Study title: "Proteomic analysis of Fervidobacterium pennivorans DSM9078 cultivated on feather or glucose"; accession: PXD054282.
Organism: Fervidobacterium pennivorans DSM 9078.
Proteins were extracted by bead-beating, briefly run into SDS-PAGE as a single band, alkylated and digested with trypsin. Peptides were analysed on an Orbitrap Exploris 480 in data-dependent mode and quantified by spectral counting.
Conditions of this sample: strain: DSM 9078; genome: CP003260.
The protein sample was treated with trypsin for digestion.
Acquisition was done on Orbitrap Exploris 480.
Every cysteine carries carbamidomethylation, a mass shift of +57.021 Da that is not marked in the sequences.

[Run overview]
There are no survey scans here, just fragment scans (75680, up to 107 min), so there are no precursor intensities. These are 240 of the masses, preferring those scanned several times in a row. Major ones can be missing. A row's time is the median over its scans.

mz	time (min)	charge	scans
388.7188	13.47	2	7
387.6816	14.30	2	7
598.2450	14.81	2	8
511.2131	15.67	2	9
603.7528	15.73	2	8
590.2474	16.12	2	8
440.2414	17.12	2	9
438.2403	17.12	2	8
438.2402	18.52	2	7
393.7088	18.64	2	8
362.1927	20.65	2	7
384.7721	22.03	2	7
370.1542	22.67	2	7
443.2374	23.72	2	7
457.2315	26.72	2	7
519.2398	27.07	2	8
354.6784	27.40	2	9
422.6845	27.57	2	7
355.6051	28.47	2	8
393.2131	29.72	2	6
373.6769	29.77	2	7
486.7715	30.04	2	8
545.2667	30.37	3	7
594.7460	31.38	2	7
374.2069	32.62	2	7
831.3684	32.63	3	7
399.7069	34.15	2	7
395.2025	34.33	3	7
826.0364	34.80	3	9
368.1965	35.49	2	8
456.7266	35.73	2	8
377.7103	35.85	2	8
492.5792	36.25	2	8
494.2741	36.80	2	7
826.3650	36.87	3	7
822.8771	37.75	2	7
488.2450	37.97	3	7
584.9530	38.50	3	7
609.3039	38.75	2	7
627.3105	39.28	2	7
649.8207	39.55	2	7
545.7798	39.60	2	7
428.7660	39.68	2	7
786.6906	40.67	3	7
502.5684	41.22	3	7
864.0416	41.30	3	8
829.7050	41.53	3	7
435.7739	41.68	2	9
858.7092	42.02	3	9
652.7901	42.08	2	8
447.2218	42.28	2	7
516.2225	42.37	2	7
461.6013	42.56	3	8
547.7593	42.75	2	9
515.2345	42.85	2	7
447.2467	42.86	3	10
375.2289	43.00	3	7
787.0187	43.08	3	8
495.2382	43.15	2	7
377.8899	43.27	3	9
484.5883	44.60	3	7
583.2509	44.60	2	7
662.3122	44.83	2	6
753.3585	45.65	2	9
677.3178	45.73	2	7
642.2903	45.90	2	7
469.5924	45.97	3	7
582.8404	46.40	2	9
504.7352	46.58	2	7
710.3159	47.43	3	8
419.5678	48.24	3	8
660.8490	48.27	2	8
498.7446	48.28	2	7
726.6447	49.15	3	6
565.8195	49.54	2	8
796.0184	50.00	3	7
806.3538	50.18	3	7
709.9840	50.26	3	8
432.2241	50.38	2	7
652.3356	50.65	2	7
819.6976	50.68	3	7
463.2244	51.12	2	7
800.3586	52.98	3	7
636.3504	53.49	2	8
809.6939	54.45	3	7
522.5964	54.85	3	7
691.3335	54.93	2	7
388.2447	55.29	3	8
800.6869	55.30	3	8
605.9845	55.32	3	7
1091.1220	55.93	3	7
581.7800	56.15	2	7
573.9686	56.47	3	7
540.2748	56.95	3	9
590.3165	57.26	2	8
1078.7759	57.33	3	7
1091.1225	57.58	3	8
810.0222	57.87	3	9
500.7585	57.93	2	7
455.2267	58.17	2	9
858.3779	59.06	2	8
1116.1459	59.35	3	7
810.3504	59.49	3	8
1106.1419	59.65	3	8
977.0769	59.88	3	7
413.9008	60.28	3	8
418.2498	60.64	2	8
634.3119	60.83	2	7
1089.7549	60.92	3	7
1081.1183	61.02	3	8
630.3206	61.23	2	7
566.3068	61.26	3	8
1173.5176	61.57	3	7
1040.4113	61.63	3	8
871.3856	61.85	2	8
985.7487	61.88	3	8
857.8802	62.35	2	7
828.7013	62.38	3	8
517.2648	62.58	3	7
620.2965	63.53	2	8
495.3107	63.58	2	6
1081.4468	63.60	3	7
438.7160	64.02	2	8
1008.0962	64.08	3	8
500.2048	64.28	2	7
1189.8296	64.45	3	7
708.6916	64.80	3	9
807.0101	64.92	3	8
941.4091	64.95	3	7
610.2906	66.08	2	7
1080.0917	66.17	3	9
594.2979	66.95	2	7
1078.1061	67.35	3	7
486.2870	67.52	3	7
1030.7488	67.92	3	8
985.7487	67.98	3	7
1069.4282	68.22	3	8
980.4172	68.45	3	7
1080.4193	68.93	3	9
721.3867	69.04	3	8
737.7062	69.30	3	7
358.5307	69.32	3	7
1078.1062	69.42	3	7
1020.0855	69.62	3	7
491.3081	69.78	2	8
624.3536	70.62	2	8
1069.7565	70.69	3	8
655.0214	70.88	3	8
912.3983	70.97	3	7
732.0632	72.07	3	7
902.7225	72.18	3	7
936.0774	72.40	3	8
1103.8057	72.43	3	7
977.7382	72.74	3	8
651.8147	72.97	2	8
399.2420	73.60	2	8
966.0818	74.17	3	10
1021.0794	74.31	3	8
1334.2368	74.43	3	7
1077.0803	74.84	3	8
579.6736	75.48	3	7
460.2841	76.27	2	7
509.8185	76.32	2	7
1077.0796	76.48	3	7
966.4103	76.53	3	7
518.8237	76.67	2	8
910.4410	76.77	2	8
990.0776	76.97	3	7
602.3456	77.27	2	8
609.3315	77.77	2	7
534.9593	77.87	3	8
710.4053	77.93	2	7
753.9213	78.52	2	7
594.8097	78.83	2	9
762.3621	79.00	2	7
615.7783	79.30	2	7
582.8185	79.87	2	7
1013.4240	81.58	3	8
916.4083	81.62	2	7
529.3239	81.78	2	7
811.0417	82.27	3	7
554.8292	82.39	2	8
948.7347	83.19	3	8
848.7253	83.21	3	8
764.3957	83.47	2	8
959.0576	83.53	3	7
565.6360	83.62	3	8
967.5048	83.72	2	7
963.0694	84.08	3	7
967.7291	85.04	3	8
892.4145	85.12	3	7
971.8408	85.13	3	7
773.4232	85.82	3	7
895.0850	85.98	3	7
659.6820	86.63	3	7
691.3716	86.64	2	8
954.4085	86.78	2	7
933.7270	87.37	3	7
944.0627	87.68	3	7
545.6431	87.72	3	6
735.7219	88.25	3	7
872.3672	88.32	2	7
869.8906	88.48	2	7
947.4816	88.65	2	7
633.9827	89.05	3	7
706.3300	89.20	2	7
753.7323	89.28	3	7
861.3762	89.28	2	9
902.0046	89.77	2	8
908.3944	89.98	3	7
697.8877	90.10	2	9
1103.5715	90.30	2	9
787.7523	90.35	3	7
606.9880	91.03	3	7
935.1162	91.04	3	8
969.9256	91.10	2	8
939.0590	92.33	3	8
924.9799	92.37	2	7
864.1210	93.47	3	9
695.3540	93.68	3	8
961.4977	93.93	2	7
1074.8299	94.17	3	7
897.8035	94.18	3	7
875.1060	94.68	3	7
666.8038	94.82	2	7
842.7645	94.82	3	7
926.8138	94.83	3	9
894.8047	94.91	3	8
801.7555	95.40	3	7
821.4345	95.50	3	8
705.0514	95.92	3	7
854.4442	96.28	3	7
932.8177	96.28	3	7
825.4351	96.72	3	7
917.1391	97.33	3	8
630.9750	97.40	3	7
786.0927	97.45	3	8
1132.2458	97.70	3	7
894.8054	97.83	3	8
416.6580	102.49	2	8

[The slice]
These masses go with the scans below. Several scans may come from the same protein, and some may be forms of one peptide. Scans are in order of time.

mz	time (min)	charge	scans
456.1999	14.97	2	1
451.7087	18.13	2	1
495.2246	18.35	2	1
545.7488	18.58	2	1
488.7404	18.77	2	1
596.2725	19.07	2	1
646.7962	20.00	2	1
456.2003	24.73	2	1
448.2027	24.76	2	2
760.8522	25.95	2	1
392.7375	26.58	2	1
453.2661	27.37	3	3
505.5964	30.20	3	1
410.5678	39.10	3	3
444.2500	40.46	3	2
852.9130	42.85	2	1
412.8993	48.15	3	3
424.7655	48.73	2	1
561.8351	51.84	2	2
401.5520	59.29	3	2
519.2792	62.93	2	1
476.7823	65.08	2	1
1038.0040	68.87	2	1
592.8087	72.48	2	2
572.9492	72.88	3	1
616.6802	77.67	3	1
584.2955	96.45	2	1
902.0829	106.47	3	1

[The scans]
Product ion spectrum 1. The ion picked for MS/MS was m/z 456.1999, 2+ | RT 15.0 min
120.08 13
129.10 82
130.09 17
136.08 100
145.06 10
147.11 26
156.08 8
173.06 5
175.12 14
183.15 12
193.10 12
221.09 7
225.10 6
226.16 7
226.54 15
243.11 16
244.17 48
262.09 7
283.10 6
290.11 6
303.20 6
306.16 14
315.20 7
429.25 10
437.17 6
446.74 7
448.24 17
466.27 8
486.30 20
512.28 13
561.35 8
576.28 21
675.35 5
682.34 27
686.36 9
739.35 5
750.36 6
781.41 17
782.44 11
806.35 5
Candidate peptides:
  DGYM[Oxidation]NAPK [0.99]
Fragment assignments: [(129.10, "y_1-H2O"), (130.09, "y_1-NH3"), (136.08, "imm Y"), (145.06, "a_2"), (147.11, "y_1"), (173.06, "b_2"), (226.16, "y_2-H2O"), (244.17, "y_2"), (315.20, "y_3"), (429.25, "y_4"), (512.28, "y_5-CH4SO"), (576.28, "y_5"), (675.35, "y_6-CH4SO"), (739.35, "y_6")]
Likely also present: KVSEYGVK [z=2] - y_3 303.20, y_4 466.27, y_6 682.34, y_7 781.41

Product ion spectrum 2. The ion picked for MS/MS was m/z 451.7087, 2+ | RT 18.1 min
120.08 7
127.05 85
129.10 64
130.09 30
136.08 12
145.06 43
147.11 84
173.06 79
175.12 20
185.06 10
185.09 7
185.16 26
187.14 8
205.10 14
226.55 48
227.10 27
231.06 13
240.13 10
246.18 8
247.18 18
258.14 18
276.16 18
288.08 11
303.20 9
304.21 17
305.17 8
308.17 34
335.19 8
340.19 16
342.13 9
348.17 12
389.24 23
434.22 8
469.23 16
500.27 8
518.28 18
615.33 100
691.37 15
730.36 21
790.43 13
Candidate peptides:
  GDDPELEK [0.99]
Fragment assignments: [(129.10, "y_1-H2O"), (130.09, "y_1-NH3"), (145.06, "a_2"), (147.11, "y_1"), (173.06, "b_2"), (227.10, "int PE"), (231.06, "int DD"), (258.14, "y_2-H2O"), (276.16, "y_2"), (288.08, "b_3"), (308.17, "y_5++"), (340.19, "int PEL"), (342.13, "int DPE"), (389.24, "y_3"), (469.23, "int PELE"), (500.27, "y_4-H2O"), (518.28, "y_4"), (615.33, "y_5"), (730.36, "y_6")]

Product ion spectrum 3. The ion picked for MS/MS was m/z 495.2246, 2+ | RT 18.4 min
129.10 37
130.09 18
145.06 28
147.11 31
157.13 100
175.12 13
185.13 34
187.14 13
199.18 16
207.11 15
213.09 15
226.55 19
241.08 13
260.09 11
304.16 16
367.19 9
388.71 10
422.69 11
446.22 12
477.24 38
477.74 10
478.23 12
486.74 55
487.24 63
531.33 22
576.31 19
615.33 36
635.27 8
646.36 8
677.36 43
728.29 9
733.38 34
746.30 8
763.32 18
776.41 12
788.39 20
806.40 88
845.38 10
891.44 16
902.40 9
Against scan 2, this peptide measures about 87.03 Da heavier. The peaks in common include scan 2's y_1 and y_5. Shifted by that mass: that scan's b_2 to 260.09 (b_3 here).
Candidate peptides:
  SGDDPELEK [0.85]
  something unlisted [0.15]
Fragment assignments: [(129.10, "y_1-H2O"), (130.09, "y_1-NH3"), (145.06, "b_2"), (147.11, "y_1"), (260.09, "b_3"), (615.33, "y_5"), (845.38, "y_7"), (902.40, "y_8")]

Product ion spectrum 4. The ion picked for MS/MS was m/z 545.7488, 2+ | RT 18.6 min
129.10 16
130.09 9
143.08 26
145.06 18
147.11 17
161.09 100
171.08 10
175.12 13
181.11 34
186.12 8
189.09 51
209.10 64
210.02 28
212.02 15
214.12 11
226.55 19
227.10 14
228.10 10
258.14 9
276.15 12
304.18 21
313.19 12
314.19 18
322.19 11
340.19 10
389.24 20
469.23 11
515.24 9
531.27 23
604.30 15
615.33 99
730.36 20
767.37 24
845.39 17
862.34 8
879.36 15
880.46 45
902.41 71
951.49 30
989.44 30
Against scan 3, the neutral mass is about 101.05 Da heavier. Shared peaks include scan 3's y_1, y_5, y_7 and y_8.
Candidate peptides:
  TSGDDPELEK [0.99]
Fragment assignments: [(129.10, "y_1-H2O"), (130.09, "y_1-NH3"), (145.06, "int SG"), (147.11, "y_1"), (161.09, "a_2"), (171.08, "b_2-H2O"), (189.09, "b_2"), (227.10, "int PE"), (228.10, "b_3-H2O"), (258.14, "y_2-H2O"), (276.15, "y_2"), (340.19, "int PEL"), (389.24, "y_3"), (469.23, "int PELE"), (615.33, "y_5"), (730.36, "y_6"), (845.39, "y_7"), (902.41, "y_8"), (989.44, "y_9")]

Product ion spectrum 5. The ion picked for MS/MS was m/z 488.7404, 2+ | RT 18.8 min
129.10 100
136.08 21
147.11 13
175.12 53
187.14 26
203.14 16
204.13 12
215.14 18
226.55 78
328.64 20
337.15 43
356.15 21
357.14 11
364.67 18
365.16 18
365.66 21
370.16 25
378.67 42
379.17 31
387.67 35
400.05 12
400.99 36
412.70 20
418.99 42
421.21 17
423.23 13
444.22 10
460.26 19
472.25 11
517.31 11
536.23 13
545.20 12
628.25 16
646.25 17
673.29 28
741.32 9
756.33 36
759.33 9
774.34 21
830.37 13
Candidate peptides:
  KDYEHTIA [0.90]
Fragment assignments: [(136.08, "imm Y"), (203.14, "y_2"), (328.64, "b_5-NH3++"), (337.15, "b_5++"), (378.67, "b_6-H2O++"), (387.67, "b_6++"), (423.23, "y_4-H2O"), (444.22, "b_7++"), (536.23, "b_4"), (545.20, "int DYEH"), (673.29, "b_5"), (756.33, "b_6-H2O"), (774.34, "b_6"), (830.37, "y_7-H2O")]

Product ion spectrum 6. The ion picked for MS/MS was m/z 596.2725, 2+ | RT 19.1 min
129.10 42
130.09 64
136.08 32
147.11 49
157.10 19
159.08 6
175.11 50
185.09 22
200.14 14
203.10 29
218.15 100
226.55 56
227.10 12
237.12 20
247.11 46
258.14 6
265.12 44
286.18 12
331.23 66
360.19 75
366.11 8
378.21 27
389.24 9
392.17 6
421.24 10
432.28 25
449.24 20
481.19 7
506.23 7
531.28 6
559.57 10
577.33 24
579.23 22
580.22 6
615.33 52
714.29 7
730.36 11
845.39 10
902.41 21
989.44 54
Against scan 4, the neutral mass is about 101.05 Da heavier. Recurring here: that scan's y_1, y_3, y_5, y_6, y_7, y_8 and y_9.
Candidate peptides:
  TTSGDDPELEK [0.99]
Fragment assignments: [(129.10, "y_1-H2O"), (130.09, "y_1-NH3"), (147.11, "y_1"), (175.11, "a_2"), (185.09, "b_2-H2O"), (203.10, "b_2"), (258.14, "y_2-H2O"), (389.24, "y_3"), (615.33, "y_5"), (730.36, "y_6"), (845.39, "y_7"), (902.41, "y_8"), (989.44, "y_9")]

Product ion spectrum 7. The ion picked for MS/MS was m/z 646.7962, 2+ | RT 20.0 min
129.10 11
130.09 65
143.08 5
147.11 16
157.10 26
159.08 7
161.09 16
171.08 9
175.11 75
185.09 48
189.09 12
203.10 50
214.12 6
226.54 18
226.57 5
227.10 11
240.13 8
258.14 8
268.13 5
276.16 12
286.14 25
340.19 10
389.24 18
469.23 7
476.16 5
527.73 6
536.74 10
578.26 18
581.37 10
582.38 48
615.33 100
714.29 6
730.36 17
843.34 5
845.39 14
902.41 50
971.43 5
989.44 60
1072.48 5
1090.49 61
Relative to scan 6, the neutral mass is about 101.05 Da heavier. The peaks in common include that scan's b_2, y_1, y_3, y_5, y_6, y_7, y_8 and y_9.
Candidate peptides:
  TTTSGDDPELEK [0.99]
Fragment assignments: [(129.10, "y_1-H2O"), (130.09, "y_1-NH3"), (147.11, "y_1"), (161.09, "int TS-CO"), (171.08, "int TS-H2O"), (175.11, "a_2"), (185.09, "b_2-H2O"), (189.09, "int TS"), (203.10, "b_2"), (227.10, "int PE"), (258.14, "y_2-H2O"), (276.16, "y_2"), (286.14, "b_3-H2O"), (340.19, "int PEL"), (389.24, "y_3"), (469.23, "int PELE"), (536.74, "y_10-H2O++"), (615.33, "y_5"), (730.36, "y_6"), (845.39, "y_7"), (902.41, "y_8"), (971.43, "y_9-H2O"), (989.44, "y_9"), (1072.48, "y_10-H2O"), (1090.49, "y_10")]

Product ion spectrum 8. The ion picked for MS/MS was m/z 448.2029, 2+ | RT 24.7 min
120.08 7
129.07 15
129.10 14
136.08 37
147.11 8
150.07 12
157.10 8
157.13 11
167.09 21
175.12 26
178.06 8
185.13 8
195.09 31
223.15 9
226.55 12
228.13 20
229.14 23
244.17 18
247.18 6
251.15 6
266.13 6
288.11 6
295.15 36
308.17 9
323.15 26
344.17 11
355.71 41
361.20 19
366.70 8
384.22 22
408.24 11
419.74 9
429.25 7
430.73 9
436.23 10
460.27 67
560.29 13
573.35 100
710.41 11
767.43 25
Compared with scan 1, the neutral mass is about 15.99 Da lighter. The peaks in common include that scan's y_1, y_2 and y_4. Moved by the same mass: that scan's y_5 to 560.29.
Candidate peptides:
  DGYMNAPK [0.90]
Fragment assignments: [(129.10, "y_1-H2O"), (136.08, "imm Y"), (147.11, "y_1"), (244.17, "y_2"), (429.25, "y_4"), (560.29, "y_5")]
Likely also present: GAGHIVWR [z=2] - b_2 129.07, y_1 175.12, b_4 323.15, y_2 361.20, b_5 436.23, y_3 460.27, y_4 573.35, y_5 710.41, y_6 767.43

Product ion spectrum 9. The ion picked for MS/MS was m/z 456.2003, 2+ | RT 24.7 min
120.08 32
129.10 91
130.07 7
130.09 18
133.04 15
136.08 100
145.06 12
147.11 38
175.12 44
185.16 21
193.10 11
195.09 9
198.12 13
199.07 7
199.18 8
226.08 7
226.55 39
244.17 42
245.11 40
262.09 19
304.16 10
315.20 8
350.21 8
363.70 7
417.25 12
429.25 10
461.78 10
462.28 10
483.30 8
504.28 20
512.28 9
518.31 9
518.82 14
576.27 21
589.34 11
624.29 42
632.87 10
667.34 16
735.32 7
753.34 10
The same precursor as scan 1, but 10 min later. Recurring here: scan 1's y_1, y_2, y_3 and y_4.
Candidate peptides:
  DGYM[Oxidation]NAPK [0.99]
Fragment assignments: [(129.10, "y_1-H2O"), (130.09, "y_1-NH3"), (136.08, "imm Y"), (145.06, "a_2"), (147.11, "y_1"), (244.17, "y_2"), (315.20, "y_3"), (429.25, "y_4"), (512.28, "y_5-CH4SO")]

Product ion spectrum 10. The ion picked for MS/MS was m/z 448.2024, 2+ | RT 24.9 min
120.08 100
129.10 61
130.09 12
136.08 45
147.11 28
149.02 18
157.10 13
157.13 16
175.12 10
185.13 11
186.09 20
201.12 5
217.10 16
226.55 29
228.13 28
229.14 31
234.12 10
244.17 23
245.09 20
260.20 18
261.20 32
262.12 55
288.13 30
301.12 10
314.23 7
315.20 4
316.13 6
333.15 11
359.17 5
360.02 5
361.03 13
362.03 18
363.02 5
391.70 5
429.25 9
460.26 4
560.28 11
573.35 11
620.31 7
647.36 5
Same precursor as scan 8 and at about the same time. Recurring here: that scan's y_1, y_2, y_4 and y_5.
Candidate peptides:
  DGYMNAPK [0.99]
Fragment assignments: [(129.10, "y_1-H2O"), (130.09, "y_1-NH3"), (136.08, "imm Y"), (147.11, "y_1"), (244.17, "y_2"), (315.20, "y_3"), (429.25, "y_4"), (560.28, "y_5")]

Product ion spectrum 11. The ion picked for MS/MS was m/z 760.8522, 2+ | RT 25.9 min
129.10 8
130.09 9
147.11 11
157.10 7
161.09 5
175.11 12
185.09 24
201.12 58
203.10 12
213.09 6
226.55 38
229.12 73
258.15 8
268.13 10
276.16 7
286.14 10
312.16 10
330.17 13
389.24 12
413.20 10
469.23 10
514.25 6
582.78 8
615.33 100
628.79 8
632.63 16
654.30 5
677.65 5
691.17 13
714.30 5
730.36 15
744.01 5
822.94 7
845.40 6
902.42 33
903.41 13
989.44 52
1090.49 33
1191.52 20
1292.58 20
Against scan 7, this peptide measures about 228.11 Da heavier. The peaks in common include that scan's y_1, y_2, y_3, y_5, y_6, y_8, y_9 and y_10.
Candidate peptides:
  VETTTSGDDPELEK [0.99]
Fragment assignments: [(129.10, "y_1-H2O"), (130.09, "y_1-NH3"), (147.11, "y_1"), (175.11, "int TT-CO"), (185.09, "int DP-CO"), (201.12, "a_2"), (203.10, "int TT"), (213.09, "int DP"), (229.12, "b_2"), (258.15, "y_2-H2O"), (276.16, "y_2"), (312.16, "b_3-H2O"), (330.17, "b_3"), (389.24, "y_3"), (413.20, "b_4-H2O"), (469.23, "int PELE"), (514.25, "b_5-H2O"), (615.33, "y_5"), (730.36, "y_6"), (902.42, "y_8"), (989.44, "y_9"), (1090.49, "y_10"), (1191.52, "y_11"), (1292.58, "y_12")]

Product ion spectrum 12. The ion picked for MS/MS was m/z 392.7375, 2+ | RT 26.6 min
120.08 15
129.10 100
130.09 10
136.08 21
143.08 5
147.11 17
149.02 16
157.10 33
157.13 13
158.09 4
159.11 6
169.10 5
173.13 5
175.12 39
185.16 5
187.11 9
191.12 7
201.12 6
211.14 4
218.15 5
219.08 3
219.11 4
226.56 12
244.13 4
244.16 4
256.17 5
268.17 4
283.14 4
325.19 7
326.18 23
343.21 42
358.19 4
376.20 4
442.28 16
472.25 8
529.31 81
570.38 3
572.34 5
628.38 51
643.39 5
Candidate peptides:
  GVVSVPAR [0.99]
Fragment assignments: [(129.10, "a_2"), (157.10, "b_2"), (158.09, "y_1-NH3"), (159.11, "int VS-CO"), (169.10, "int PA"), (175.12, "y_1"), (187.11, "int VS"), (256.17, "b_3"), (268.17, "int VPA"), (325.19, "b_4-H2O"), (326.18, "y_3-NH3"), (343.21, "y_3"), (442.28, "y_4"), (529.31, "y_5"), (628.38, "y_6")]

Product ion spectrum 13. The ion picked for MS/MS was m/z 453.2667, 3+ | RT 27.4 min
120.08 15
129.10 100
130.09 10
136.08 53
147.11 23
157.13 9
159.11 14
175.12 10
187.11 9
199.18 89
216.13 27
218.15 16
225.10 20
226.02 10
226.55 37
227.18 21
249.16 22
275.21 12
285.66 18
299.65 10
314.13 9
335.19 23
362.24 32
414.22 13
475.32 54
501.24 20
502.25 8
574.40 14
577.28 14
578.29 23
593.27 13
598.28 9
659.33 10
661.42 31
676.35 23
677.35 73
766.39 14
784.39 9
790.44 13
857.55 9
Candidate peptides:
  YIHSPVSVISKK [0.99]
Fragment assignments: [(129.10, "y_1-H2O"), (130.09, "y_1-NH3"), (136.08, "imm Y"), (147.11, "y_1"), (249.16, "a_2"), (275.21, "y_2"), (299.65, "b_5++"), (362.24, "y_3"), (414.22, "b_3"), (475.32, "y_4"), (501.24, "b_4"), (574.40, "y_5"), (661.42, "y_6"), (766.39, "b_7-H2O"), (784.39, "b_7"), (857.55, "y_8")]

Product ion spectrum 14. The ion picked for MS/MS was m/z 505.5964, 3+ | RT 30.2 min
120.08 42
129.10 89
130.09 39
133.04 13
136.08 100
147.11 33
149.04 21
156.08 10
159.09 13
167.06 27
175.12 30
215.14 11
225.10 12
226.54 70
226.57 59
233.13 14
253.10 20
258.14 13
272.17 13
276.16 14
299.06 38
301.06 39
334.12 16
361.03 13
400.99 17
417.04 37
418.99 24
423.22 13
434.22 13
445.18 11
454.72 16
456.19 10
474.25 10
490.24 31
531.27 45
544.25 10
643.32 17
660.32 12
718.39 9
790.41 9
Candidate peptides:
  HSGYVVHQAIFEK [0.99]
Fragment assignments: [(120.08, "imm F"), (129.10, "y_1-H2O"), (130.09, "y_1-NH3"), (136.08, "imm Y"), (147.11, "y_1"), (225.10, "b_2"), (258.14, "y_2-H2O"), (276.16, "y_2"), (423.22, "y_3"), (445.18, "b_4"), (454.72, "b_8++"), (490.24, "b_9++"), (544.25, "b_5"), (643.32, "b_6"), (718.39, "y_6-NH3")]

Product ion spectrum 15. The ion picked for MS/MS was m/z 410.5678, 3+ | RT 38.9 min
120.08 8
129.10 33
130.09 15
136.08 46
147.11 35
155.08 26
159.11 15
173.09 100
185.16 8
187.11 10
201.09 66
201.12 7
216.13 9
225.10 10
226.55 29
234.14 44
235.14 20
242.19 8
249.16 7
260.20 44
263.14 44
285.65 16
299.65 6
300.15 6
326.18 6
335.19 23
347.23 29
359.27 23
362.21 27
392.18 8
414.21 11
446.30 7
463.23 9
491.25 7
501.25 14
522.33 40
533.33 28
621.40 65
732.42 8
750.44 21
Relative to scan 13, the neutral mass is about 128.10 Da lighter. Shared peaks include scan 13's b_3, b_4, b_5++ and y_1. Moved by the same mass: scan 13's y_3 to 234.14 (y_2 here), y_4 to 347.23 (y_3 here), y_5 to 446.30 (y_4 here), y_6 to 533.33 (y_5 here).
Candidate peptides:
  YIHSPVSVISK [0.99]
Fragment assignments: [(129.10, "y_1-H2O"), (130.09, "y_1-NH3"), (136.08, "imm Y"), (147.11, "y_1"), (216.13, "y_2-H2O"), (234.14, "y_2"), (249.16, "a_2"), (299.65, "b_5++"), (347.23, "y_3"), (414.21, "b_3"), (446.30, "y_4"), (501.25, "b_4"), (533.33, "y_5")]
Likely also present: AEVYVLK [z=2] - b_2 201.09, y_2 260.20, b_3 300.15, y_3 359.27, y_4 522.33, y_5 621.40, y_6 750.44

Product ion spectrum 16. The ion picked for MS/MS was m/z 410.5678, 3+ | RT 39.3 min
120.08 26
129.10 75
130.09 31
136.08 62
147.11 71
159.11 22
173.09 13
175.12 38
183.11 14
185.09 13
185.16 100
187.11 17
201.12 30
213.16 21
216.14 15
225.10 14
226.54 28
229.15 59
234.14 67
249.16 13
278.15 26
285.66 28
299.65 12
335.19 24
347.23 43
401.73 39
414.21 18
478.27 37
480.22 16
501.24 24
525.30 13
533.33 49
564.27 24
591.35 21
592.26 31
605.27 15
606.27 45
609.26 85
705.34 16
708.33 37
The same precursor as scan 15 and at about the same time. The peaks in common include scan 15's b_3, b_4, b_5++, y_1, y_2, y_3 and y_5.
Candidate peptides:
  YIHSPVSVISK [0.99]
Fragment assignments: [(129.10, "y_1-H2O"), (130.09, "y_1-NH3"), (136.08, "imm Y"), (147.11, "y_1"), (216.14, "y_2-H2O"), (234.14, "y_2"), (249.16, "a_2"), (299.65, "b_5++"), (347.23, "y_3"), (414.21, "b_3"), (501.24, "b_4"), (525.30, "y_10-NH3++"), (533.33, "y_5")]

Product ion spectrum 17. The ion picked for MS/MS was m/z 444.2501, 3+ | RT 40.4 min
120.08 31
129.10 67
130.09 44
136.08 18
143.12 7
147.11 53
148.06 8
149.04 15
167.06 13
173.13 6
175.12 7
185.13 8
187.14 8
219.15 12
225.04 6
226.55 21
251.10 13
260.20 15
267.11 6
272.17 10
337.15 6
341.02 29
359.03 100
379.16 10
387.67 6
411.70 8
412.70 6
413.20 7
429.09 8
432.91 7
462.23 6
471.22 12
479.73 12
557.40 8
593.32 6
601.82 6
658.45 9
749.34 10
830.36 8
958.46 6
Against scan 5, this peptide measures about 354.26 Da heavier. The peaks in common include that scan's b_5++ and b_6++. Moved by the same mass: scan 5's y_2 to 557.40 (y_5 here).
Candidate peptides:
  KDYEHTIALLK [0.99]
Fragment assignments: [(129.10, "y_1-H2O"), (130.09, "y_1-NH3"), (136.08, "imm Y"), (147.11, "y_1"), (187.14, "y_3++"), (260.20, "y_2"), (337.15, "b_5++"), (379.16, "b_6-NH3++"), (387.67, "b_6++"), (471.22, "b_8-NH3++"), (479.73, "b_8++"), (557.40, "y_5"), (601.82, "y_10++"), (658.45, "y_6"), (958.46, "b_8")]

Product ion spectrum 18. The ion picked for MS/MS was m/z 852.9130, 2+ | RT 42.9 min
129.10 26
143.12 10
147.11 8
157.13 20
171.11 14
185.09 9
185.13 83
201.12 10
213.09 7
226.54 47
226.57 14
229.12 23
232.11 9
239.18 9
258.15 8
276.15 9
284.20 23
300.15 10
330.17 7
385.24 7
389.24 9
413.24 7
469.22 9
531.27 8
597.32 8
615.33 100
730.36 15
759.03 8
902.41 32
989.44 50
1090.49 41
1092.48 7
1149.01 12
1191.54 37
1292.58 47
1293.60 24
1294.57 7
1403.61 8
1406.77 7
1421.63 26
Compared with scan 11, the neutral mass is about 184.12 Da heavier. The peaks in common include that scan's y_1, y_2, y_3, y_6, y_8, y_9, y_11 and y_12. Shifted by that mass: that scan's b_2 to 413.24 (b_4 here).
Candidate peptides:
  IAVETTTSGDDPELEK [0.99]
Fragment assignments: [(129.10, "y_1-H2O"), (143.12, "int AV-CO"), (147.11, "y_1"), (157.13, "a_2"), (171.11, "int AV"), (185.13, "b_2"), (201.12, "int VE-CO"), (213.09, "int DP"), (229.12, "int VE"), (258.15, "y_2-H2O"), (276.15, "y_2"), (284.20, "b_3"), (300.15, "int AVE"), (330.17, "int VET"), (385.24, "a_4"), (389.24, "y_3"), (413.24, "b_4"), (597.32, "b_6-H2O"), (615.33, "b_6"), (730.36, "y_6"), (902.41, "y_8"), (989.44, "y_9"), (1090.49, "b_11"), (1191.54, "y_11"), (1292.58, "y_12"), (1403.61, "y_13-H2O"), (1421.63, "y_13")]

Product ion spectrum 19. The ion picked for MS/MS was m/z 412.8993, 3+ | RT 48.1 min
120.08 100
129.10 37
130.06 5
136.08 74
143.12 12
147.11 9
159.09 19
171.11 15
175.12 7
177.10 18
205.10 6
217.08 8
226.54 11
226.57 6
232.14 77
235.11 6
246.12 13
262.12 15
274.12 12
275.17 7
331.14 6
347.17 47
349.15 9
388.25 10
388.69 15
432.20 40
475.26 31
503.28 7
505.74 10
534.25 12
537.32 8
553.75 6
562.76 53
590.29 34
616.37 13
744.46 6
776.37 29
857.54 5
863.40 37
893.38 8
Candidate peptides:
  YSELKIDIGAK [0.99]
Fragment assignments: [(129.10, "y_1-H2O"), (136.08, "imm Y"), (147.11, "y_1"), (275.17, "y_3"), (388.25, "y_4"), (503.28, "y_5"), (537.32, "y_10++"), (616.37, "y_6"), (744.46, "y_7"), (857.54, "y_8")]

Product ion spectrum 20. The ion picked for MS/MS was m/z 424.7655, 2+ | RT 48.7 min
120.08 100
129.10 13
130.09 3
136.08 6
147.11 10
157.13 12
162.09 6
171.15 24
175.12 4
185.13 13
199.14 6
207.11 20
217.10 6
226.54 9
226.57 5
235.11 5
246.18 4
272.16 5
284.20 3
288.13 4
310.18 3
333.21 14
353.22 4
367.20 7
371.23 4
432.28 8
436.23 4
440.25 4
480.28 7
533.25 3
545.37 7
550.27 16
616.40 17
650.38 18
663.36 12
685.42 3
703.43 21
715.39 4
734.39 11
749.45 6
Candidate peptides:
  VVGIIGYK [0.99]
Fragment assignments: [(129.10, "y_1-H2O"), (130.09, "y_1-NH3"), (136.08, "imm Y"), (147.11, "y_1"), (171.15, "a_2"), (199.14, "b_2"), (284.20, "int GII"), (310.18, "y_2"), (367.20, "y_3"), (480.28, "y_4"), (650.38, "y_6"), (749.45, "y_7")]

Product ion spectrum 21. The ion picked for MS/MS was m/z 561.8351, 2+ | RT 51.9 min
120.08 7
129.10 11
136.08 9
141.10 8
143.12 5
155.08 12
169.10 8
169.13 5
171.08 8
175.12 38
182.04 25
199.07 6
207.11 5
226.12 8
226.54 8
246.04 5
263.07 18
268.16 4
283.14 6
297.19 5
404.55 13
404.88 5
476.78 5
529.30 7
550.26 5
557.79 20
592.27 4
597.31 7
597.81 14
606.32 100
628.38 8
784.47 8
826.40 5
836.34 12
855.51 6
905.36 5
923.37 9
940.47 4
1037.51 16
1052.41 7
Candidate peptides:
  GIPAGVVSVPAR [0.99]
Fragment assignments: [(143.12, "a_2"), (175.12, "y_1"), (268.16, "b_3"), (476.78, "y_10++"), (628.38, "y_6"), (784.47, "y_8"), (855.51, "y_9")]

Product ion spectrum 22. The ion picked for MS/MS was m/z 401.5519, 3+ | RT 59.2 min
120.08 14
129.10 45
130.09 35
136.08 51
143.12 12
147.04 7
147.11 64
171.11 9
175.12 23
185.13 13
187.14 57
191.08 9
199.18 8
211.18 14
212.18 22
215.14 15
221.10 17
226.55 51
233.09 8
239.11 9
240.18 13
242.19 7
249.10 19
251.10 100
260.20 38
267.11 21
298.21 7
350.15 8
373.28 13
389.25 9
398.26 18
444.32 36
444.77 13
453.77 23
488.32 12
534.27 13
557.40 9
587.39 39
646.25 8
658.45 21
Relative to scan 17, the neutral mass is about 128.09 Da lighter. Recurring here: scan 17's y_1, y_2, y_3++, y_5 and y_6.
Candidate peptides:
  DYEHTIALLK [0.99]
Fragment assignments: [(129.10, "y_1-H2O"), (130.09, "y_1-NH3"), (136.08, "imm Y"), (147.11, "y_1"), (185.13, "int IA"), (187.14, "y_3++"), (215.14, "int TI"), (221.10, "int HT-H2O"), (239.11, "int HT"), (242.19, "y_2-H2O"), (249.10, "int EH-H2O"), (251.10, "a_2"), (260.20, "y_2"), (267.11, "int EH"), (298.21, "int IAL"), (373.28, "y_3"), (389.25, "y_7-H2O++"), (398.26, "y_7++"), (444.32, "y_4"), (453.77, "y_8-H2O++"), (557.40, "y_5"), (646.25, "b_5"), (658.45, "y_6")]

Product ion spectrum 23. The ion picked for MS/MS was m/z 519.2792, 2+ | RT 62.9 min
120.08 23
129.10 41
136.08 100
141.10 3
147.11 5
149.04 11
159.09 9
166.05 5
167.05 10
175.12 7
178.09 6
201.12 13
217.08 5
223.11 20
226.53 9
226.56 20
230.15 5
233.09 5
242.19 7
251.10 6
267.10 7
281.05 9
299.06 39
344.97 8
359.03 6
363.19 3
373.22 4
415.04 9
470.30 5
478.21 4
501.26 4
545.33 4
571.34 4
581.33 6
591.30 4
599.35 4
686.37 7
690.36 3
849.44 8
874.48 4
Candidate peptides:
  YSELKIDIG [0.65]
  something unlisted [0.35]
Fragment assignments: [(136.08, "imm Y"), (223.11, "a_2"), (233.09, "b_2-H2O"), (251.10, "b_2"), (470.30, "int LKID"), (545.33, "y_5"), (849.44, "b_7"), (874.48, "y_8")]

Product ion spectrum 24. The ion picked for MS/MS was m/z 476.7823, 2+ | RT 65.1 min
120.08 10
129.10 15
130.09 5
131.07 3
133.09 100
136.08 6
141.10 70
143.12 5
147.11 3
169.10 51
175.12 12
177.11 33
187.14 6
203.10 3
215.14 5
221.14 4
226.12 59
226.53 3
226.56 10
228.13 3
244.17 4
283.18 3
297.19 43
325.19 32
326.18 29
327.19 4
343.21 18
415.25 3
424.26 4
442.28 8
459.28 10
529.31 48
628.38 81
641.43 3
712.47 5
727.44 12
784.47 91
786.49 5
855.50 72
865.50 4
Relative to scan 12, the neutral mass is about 168.09 Da heavier. Shared peaks include that scan's y_1, y_3, y_4, y_5 and y_6. Shifted by that mass: that scan's b_2 to 325.19 (b_4 here), b_3 to 424.26 (b_5 here).
Candidate peptides:
  PAGVVSVPAR [0.99]
Fragment assignments: [(141.10, "a_2"), (169.10, "b_2"), (175.12, "y_1"), (226.12, "b_3"), (228.13, "int AGV"), (297.19, "a_4"), (325.19, "b_4"), (326.18, "y_3-NH3"), (343.21, "y_3"), (424.26, "b_5"), (442.28, "y_4"), (529.31, "y_5"), (628.38, "y_6"), (727.44, "y_7"), (784.47, "y_8"), (855.50, "y_9")]

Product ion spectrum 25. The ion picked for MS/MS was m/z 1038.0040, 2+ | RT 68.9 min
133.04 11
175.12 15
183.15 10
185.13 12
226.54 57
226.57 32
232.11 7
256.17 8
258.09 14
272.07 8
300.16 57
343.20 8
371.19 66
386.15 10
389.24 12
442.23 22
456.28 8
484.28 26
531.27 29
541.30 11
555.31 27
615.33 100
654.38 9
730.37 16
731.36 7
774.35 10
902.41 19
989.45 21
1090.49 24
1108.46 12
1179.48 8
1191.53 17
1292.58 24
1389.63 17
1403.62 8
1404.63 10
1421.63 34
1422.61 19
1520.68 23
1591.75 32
Compared with scan 18, this peptide measures about 370.18 Da heavier. Shared peaks include scan 18's y_3, y_6, y_8, y_9, y_11, y_12 and y_13. Shifted by that mass: that scan's b_2 to 555.31 (b_6 here), b_3 to 654.38 (b_7 here).
Candidate peptides:
  ADIAIAVETTTSGDDPELEK [0.99]
Fragment assignments: [(185.13, "int IA"), (256.17, "int AIA"), (300.16, "b_3"), (343.20, "a_4"), (371.19, "b_4"), (389.24, "y_3"), (456.28, "a_5"), (484.28, "b_5"), (555.31, "b_6"), (615.33, "y_5"), (654.38, "b_7"), (730.37, "y_6"), (902.41, "y_8"), (989.45, "y_9"), (1090.49, "y_10"), (1191.53, "y_11"), (1292.58, "y_12"), (1403.62, "y_13-H2O"), (1404.63, "y_13-NH3"), (1421.63, "y_13"), (1520.68, "y_14"), (1591.75, "y_15")]

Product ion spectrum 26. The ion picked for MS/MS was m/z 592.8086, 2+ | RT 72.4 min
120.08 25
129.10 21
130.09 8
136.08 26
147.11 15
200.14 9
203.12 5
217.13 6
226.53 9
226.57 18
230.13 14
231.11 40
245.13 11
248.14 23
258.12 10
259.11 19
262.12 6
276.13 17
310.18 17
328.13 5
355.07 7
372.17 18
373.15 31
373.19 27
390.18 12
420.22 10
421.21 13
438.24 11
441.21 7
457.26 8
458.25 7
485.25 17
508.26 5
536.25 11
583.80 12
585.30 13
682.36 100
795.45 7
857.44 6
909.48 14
Candidate peptides:
  QFNIPFQYK [0.99]
Fragment assignments: [(120.08, "imm F"), (129.10, "y_1-H2O"), (130.09, "y_1-NH3"), (136.08, "imm Y"), (147.11, "y_1"), (217.13, "int PF-CO"), (245.13, "int PF"), (248.14, "a_2"), (258.12, "b_2-H2O"), (259.11, "b_2-NH3"), (262.12, "int FN"), (276.13, "b_2"), (310.18, "y_2"), (372.17, "b_3-H2O"), (373.15, "b_3-NH3"), (390.18, "b_3"), (420.22, "y_3-H2O"), (421.21, "y_3-NH3"), (438.24, "y_3"), (485.25, "b_4-H2O"), (536.25, "int PFQY"), (583.80, "precursor-H2O++"), (585.30, "y_4"), (682.36, "y_5"), (795.45, "y_6"), (857.44, "b_7-H2O"), (909.48, "y_7")]

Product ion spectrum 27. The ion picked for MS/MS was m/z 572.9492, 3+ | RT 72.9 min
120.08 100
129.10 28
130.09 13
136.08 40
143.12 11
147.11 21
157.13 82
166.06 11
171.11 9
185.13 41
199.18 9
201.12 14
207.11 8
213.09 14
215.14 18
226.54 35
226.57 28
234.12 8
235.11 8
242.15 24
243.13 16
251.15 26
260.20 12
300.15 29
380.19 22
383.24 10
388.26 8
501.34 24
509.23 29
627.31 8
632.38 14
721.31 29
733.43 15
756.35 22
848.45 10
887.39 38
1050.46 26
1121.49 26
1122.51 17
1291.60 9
Candidate peptides: not identified
Part of the spectrum fits: IHEEPDFDTMLQLK [z=3] - y_1 147.11, b_2 251.15, y_2 260.20, b_3 380.19, y_3 388.26, y_4 501.34, b_4 509.23, y_5 632.38, b_6 721.31, y_6 733.43, y_7 848.45

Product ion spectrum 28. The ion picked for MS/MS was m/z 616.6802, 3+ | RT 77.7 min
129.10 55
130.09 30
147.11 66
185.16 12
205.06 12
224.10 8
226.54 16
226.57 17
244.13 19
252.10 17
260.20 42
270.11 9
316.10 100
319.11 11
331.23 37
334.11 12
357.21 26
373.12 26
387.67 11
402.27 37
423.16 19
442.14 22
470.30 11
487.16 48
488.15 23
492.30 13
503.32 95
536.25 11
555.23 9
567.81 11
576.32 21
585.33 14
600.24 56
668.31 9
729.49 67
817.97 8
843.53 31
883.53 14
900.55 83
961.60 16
Relative to scan 17, the neutral mass is about 517.29 Da heavier. Shared peaks include scan 17's b_6++, y_1 and y_2.
Candidate peptides:
  KDYEHTIALLKEFLK [0.90]
Fragment assignments: [(129.10, "y_1-H2O"), (130.09, "y_1-NH3"), (147.11, "y_1"), (244.13, "b_2"), (260.20, "y_2"), (387.67, "b_6++"), (961.60, "y_8")]
Likely also present: EGM[Oxidation]GNIITAALK [z=2] - y_3 331.23, b_3 334.11, y_4 402.27, y_5 503.32, y_7 729.49, y_8 843.53, y_9 900.55

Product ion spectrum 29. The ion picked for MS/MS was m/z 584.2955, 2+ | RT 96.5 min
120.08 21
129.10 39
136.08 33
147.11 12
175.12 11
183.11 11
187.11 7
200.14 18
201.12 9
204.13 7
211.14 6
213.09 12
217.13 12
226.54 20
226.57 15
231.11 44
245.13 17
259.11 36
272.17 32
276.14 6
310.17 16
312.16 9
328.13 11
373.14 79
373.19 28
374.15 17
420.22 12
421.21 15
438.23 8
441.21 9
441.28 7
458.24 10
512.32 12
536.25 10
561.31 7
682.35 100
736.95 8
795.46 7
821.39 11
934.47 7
Against scan 26, the neutral mass is about 17.03 Da lighter. The peaks in common include scan 26's y_1, y_2, y_3 and y_5. Moved by the same mass: scan 26's b_2 to 259.11.
Candidate peptides:
  [Gln->pyro-Glu]-QFNIPFQYK [0.99]
Fragment assignments: [(120.08, "imm F"), (129.10, "y_1-H2O"), (136.08, "imm Y"), (147.11, "y_1"), (231.11, "a_2"), (259.11, "b_2"), (310.17, "y_2"), (420.22, "y_3-H2O"), (421.21, "y_3-NH3"), (438.23, "y_3"), (536.25, "int PFQY"), (682.35, "y_5")]

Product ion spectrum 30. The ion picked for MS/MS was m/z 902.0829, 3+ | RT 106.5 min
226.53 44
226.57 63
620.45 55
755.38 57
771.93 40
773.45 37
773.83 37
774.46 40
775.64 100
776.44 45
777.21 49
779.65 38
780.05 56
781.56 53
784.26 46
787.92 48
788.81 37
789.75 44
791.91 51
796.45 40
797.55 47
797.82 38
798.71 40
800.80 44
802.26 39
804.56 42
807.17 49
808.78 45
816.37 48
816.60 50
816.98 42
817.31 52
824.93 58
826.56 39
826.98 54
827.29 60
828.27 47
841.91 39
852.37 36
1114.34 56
Candidate peptides: not identified

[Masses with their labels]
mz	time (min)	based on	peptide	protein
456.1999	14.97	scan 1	DGYM[Oxidation]NAPK	Peptidase family protein (H9UD28)
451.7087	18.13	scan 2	GDDPELEK	Peptidase family protein (H9UD28)
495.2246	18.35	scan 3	SGDDPELEK	Peptidase family protein (H9UD28)
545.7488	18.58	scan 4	TSGDDPELEK	Peptidase family protein (H9UD28)
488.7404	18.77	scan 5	KDYEHTIA	Peptidase family protein (H9UD28)
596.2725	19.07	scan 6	TTSGDDPELEK	Peptidase family protein (H9UD28)
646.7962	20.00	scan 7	TTTSGDDPELEK	Peptidase family protein (H9UD28)
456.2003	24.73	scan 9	DGYM[Oxidation]NAPK	Peptidase family protein (H9UD28)
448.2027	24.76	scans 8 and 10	DGYMNAPK	Peptidase family protein (H9UD28)
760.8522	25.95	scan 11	VETTTSGDDPELEK	Peptidase family protein (H9UD28)
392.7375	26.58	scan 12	GVVSVPAR	Peptidase family protein (H9UD28)
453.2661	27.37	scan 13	YIHSPVSVISKK	Peptidase family protein (H9UD28)
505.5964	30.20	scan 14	HSGYVVHQAIFEK	Peptidase family protein (H9UD28)
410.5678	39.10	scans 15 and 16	YIHSPVSVISK	Peptidase family protein (H9UD28)
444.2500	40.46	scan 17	KDYEHTIALLK	Peptidase family protein (H9UD28)
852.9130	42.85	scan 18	IAVETTTSGDDPELEK	Peptidase family protein (H9UD28)
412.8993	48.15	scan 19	YSELKIDIGAK	Peptidase family protein (H9UD28)
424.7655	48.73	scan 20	VVGIIGYK	Peptidase family protein (H9UD28)
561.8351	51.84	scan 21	GIPAGVVSVPAR	Peptidase family protein (H9UD28)
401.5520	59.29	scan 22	DYEHTIALLK	Peptidase family protein (H9UD28)
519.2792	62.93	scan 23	YSELKIDIG (uncertain)	Peptidase family protein (H9UD28), if the peptide is right
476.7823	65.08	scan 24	PAGVVSVPAR	Peptidase family protein (H9UD28)
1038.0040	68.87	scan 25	ADIAIAVETTTSGDDPELEK	Peptidase family protein (H9UD28)
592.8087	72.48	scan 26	QFNIPFQYK	Peptidase family protein (H9UD28)
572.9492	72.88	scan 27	not assigned	-
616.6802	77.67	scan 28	KDYEHTIALLKEFLK	Peptidase family protein (H9UD28)
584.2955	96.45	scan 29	[Gln->pyro-Glu]-QFNIPFQYK	Peptidase family protein (H9UD28)
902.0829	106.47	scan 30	not assigned	-

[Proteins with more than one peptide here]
- Scans 1, 2, 3, 4, 5, 6, 7, 8, 9, 10, 11, 12, 13, 14, 15, 16, 17, 18, 19, 20, 21, 22, 24, 25, 26, 28 and 29: 22 peptides of Peptidase family protein (Ferpe_1344, H9UD28). These scans cover residues 103-110, 117-135, 215-234, 251-263, 270-278 and 294-331 of its 335 residues. Scan 23 may belong here too.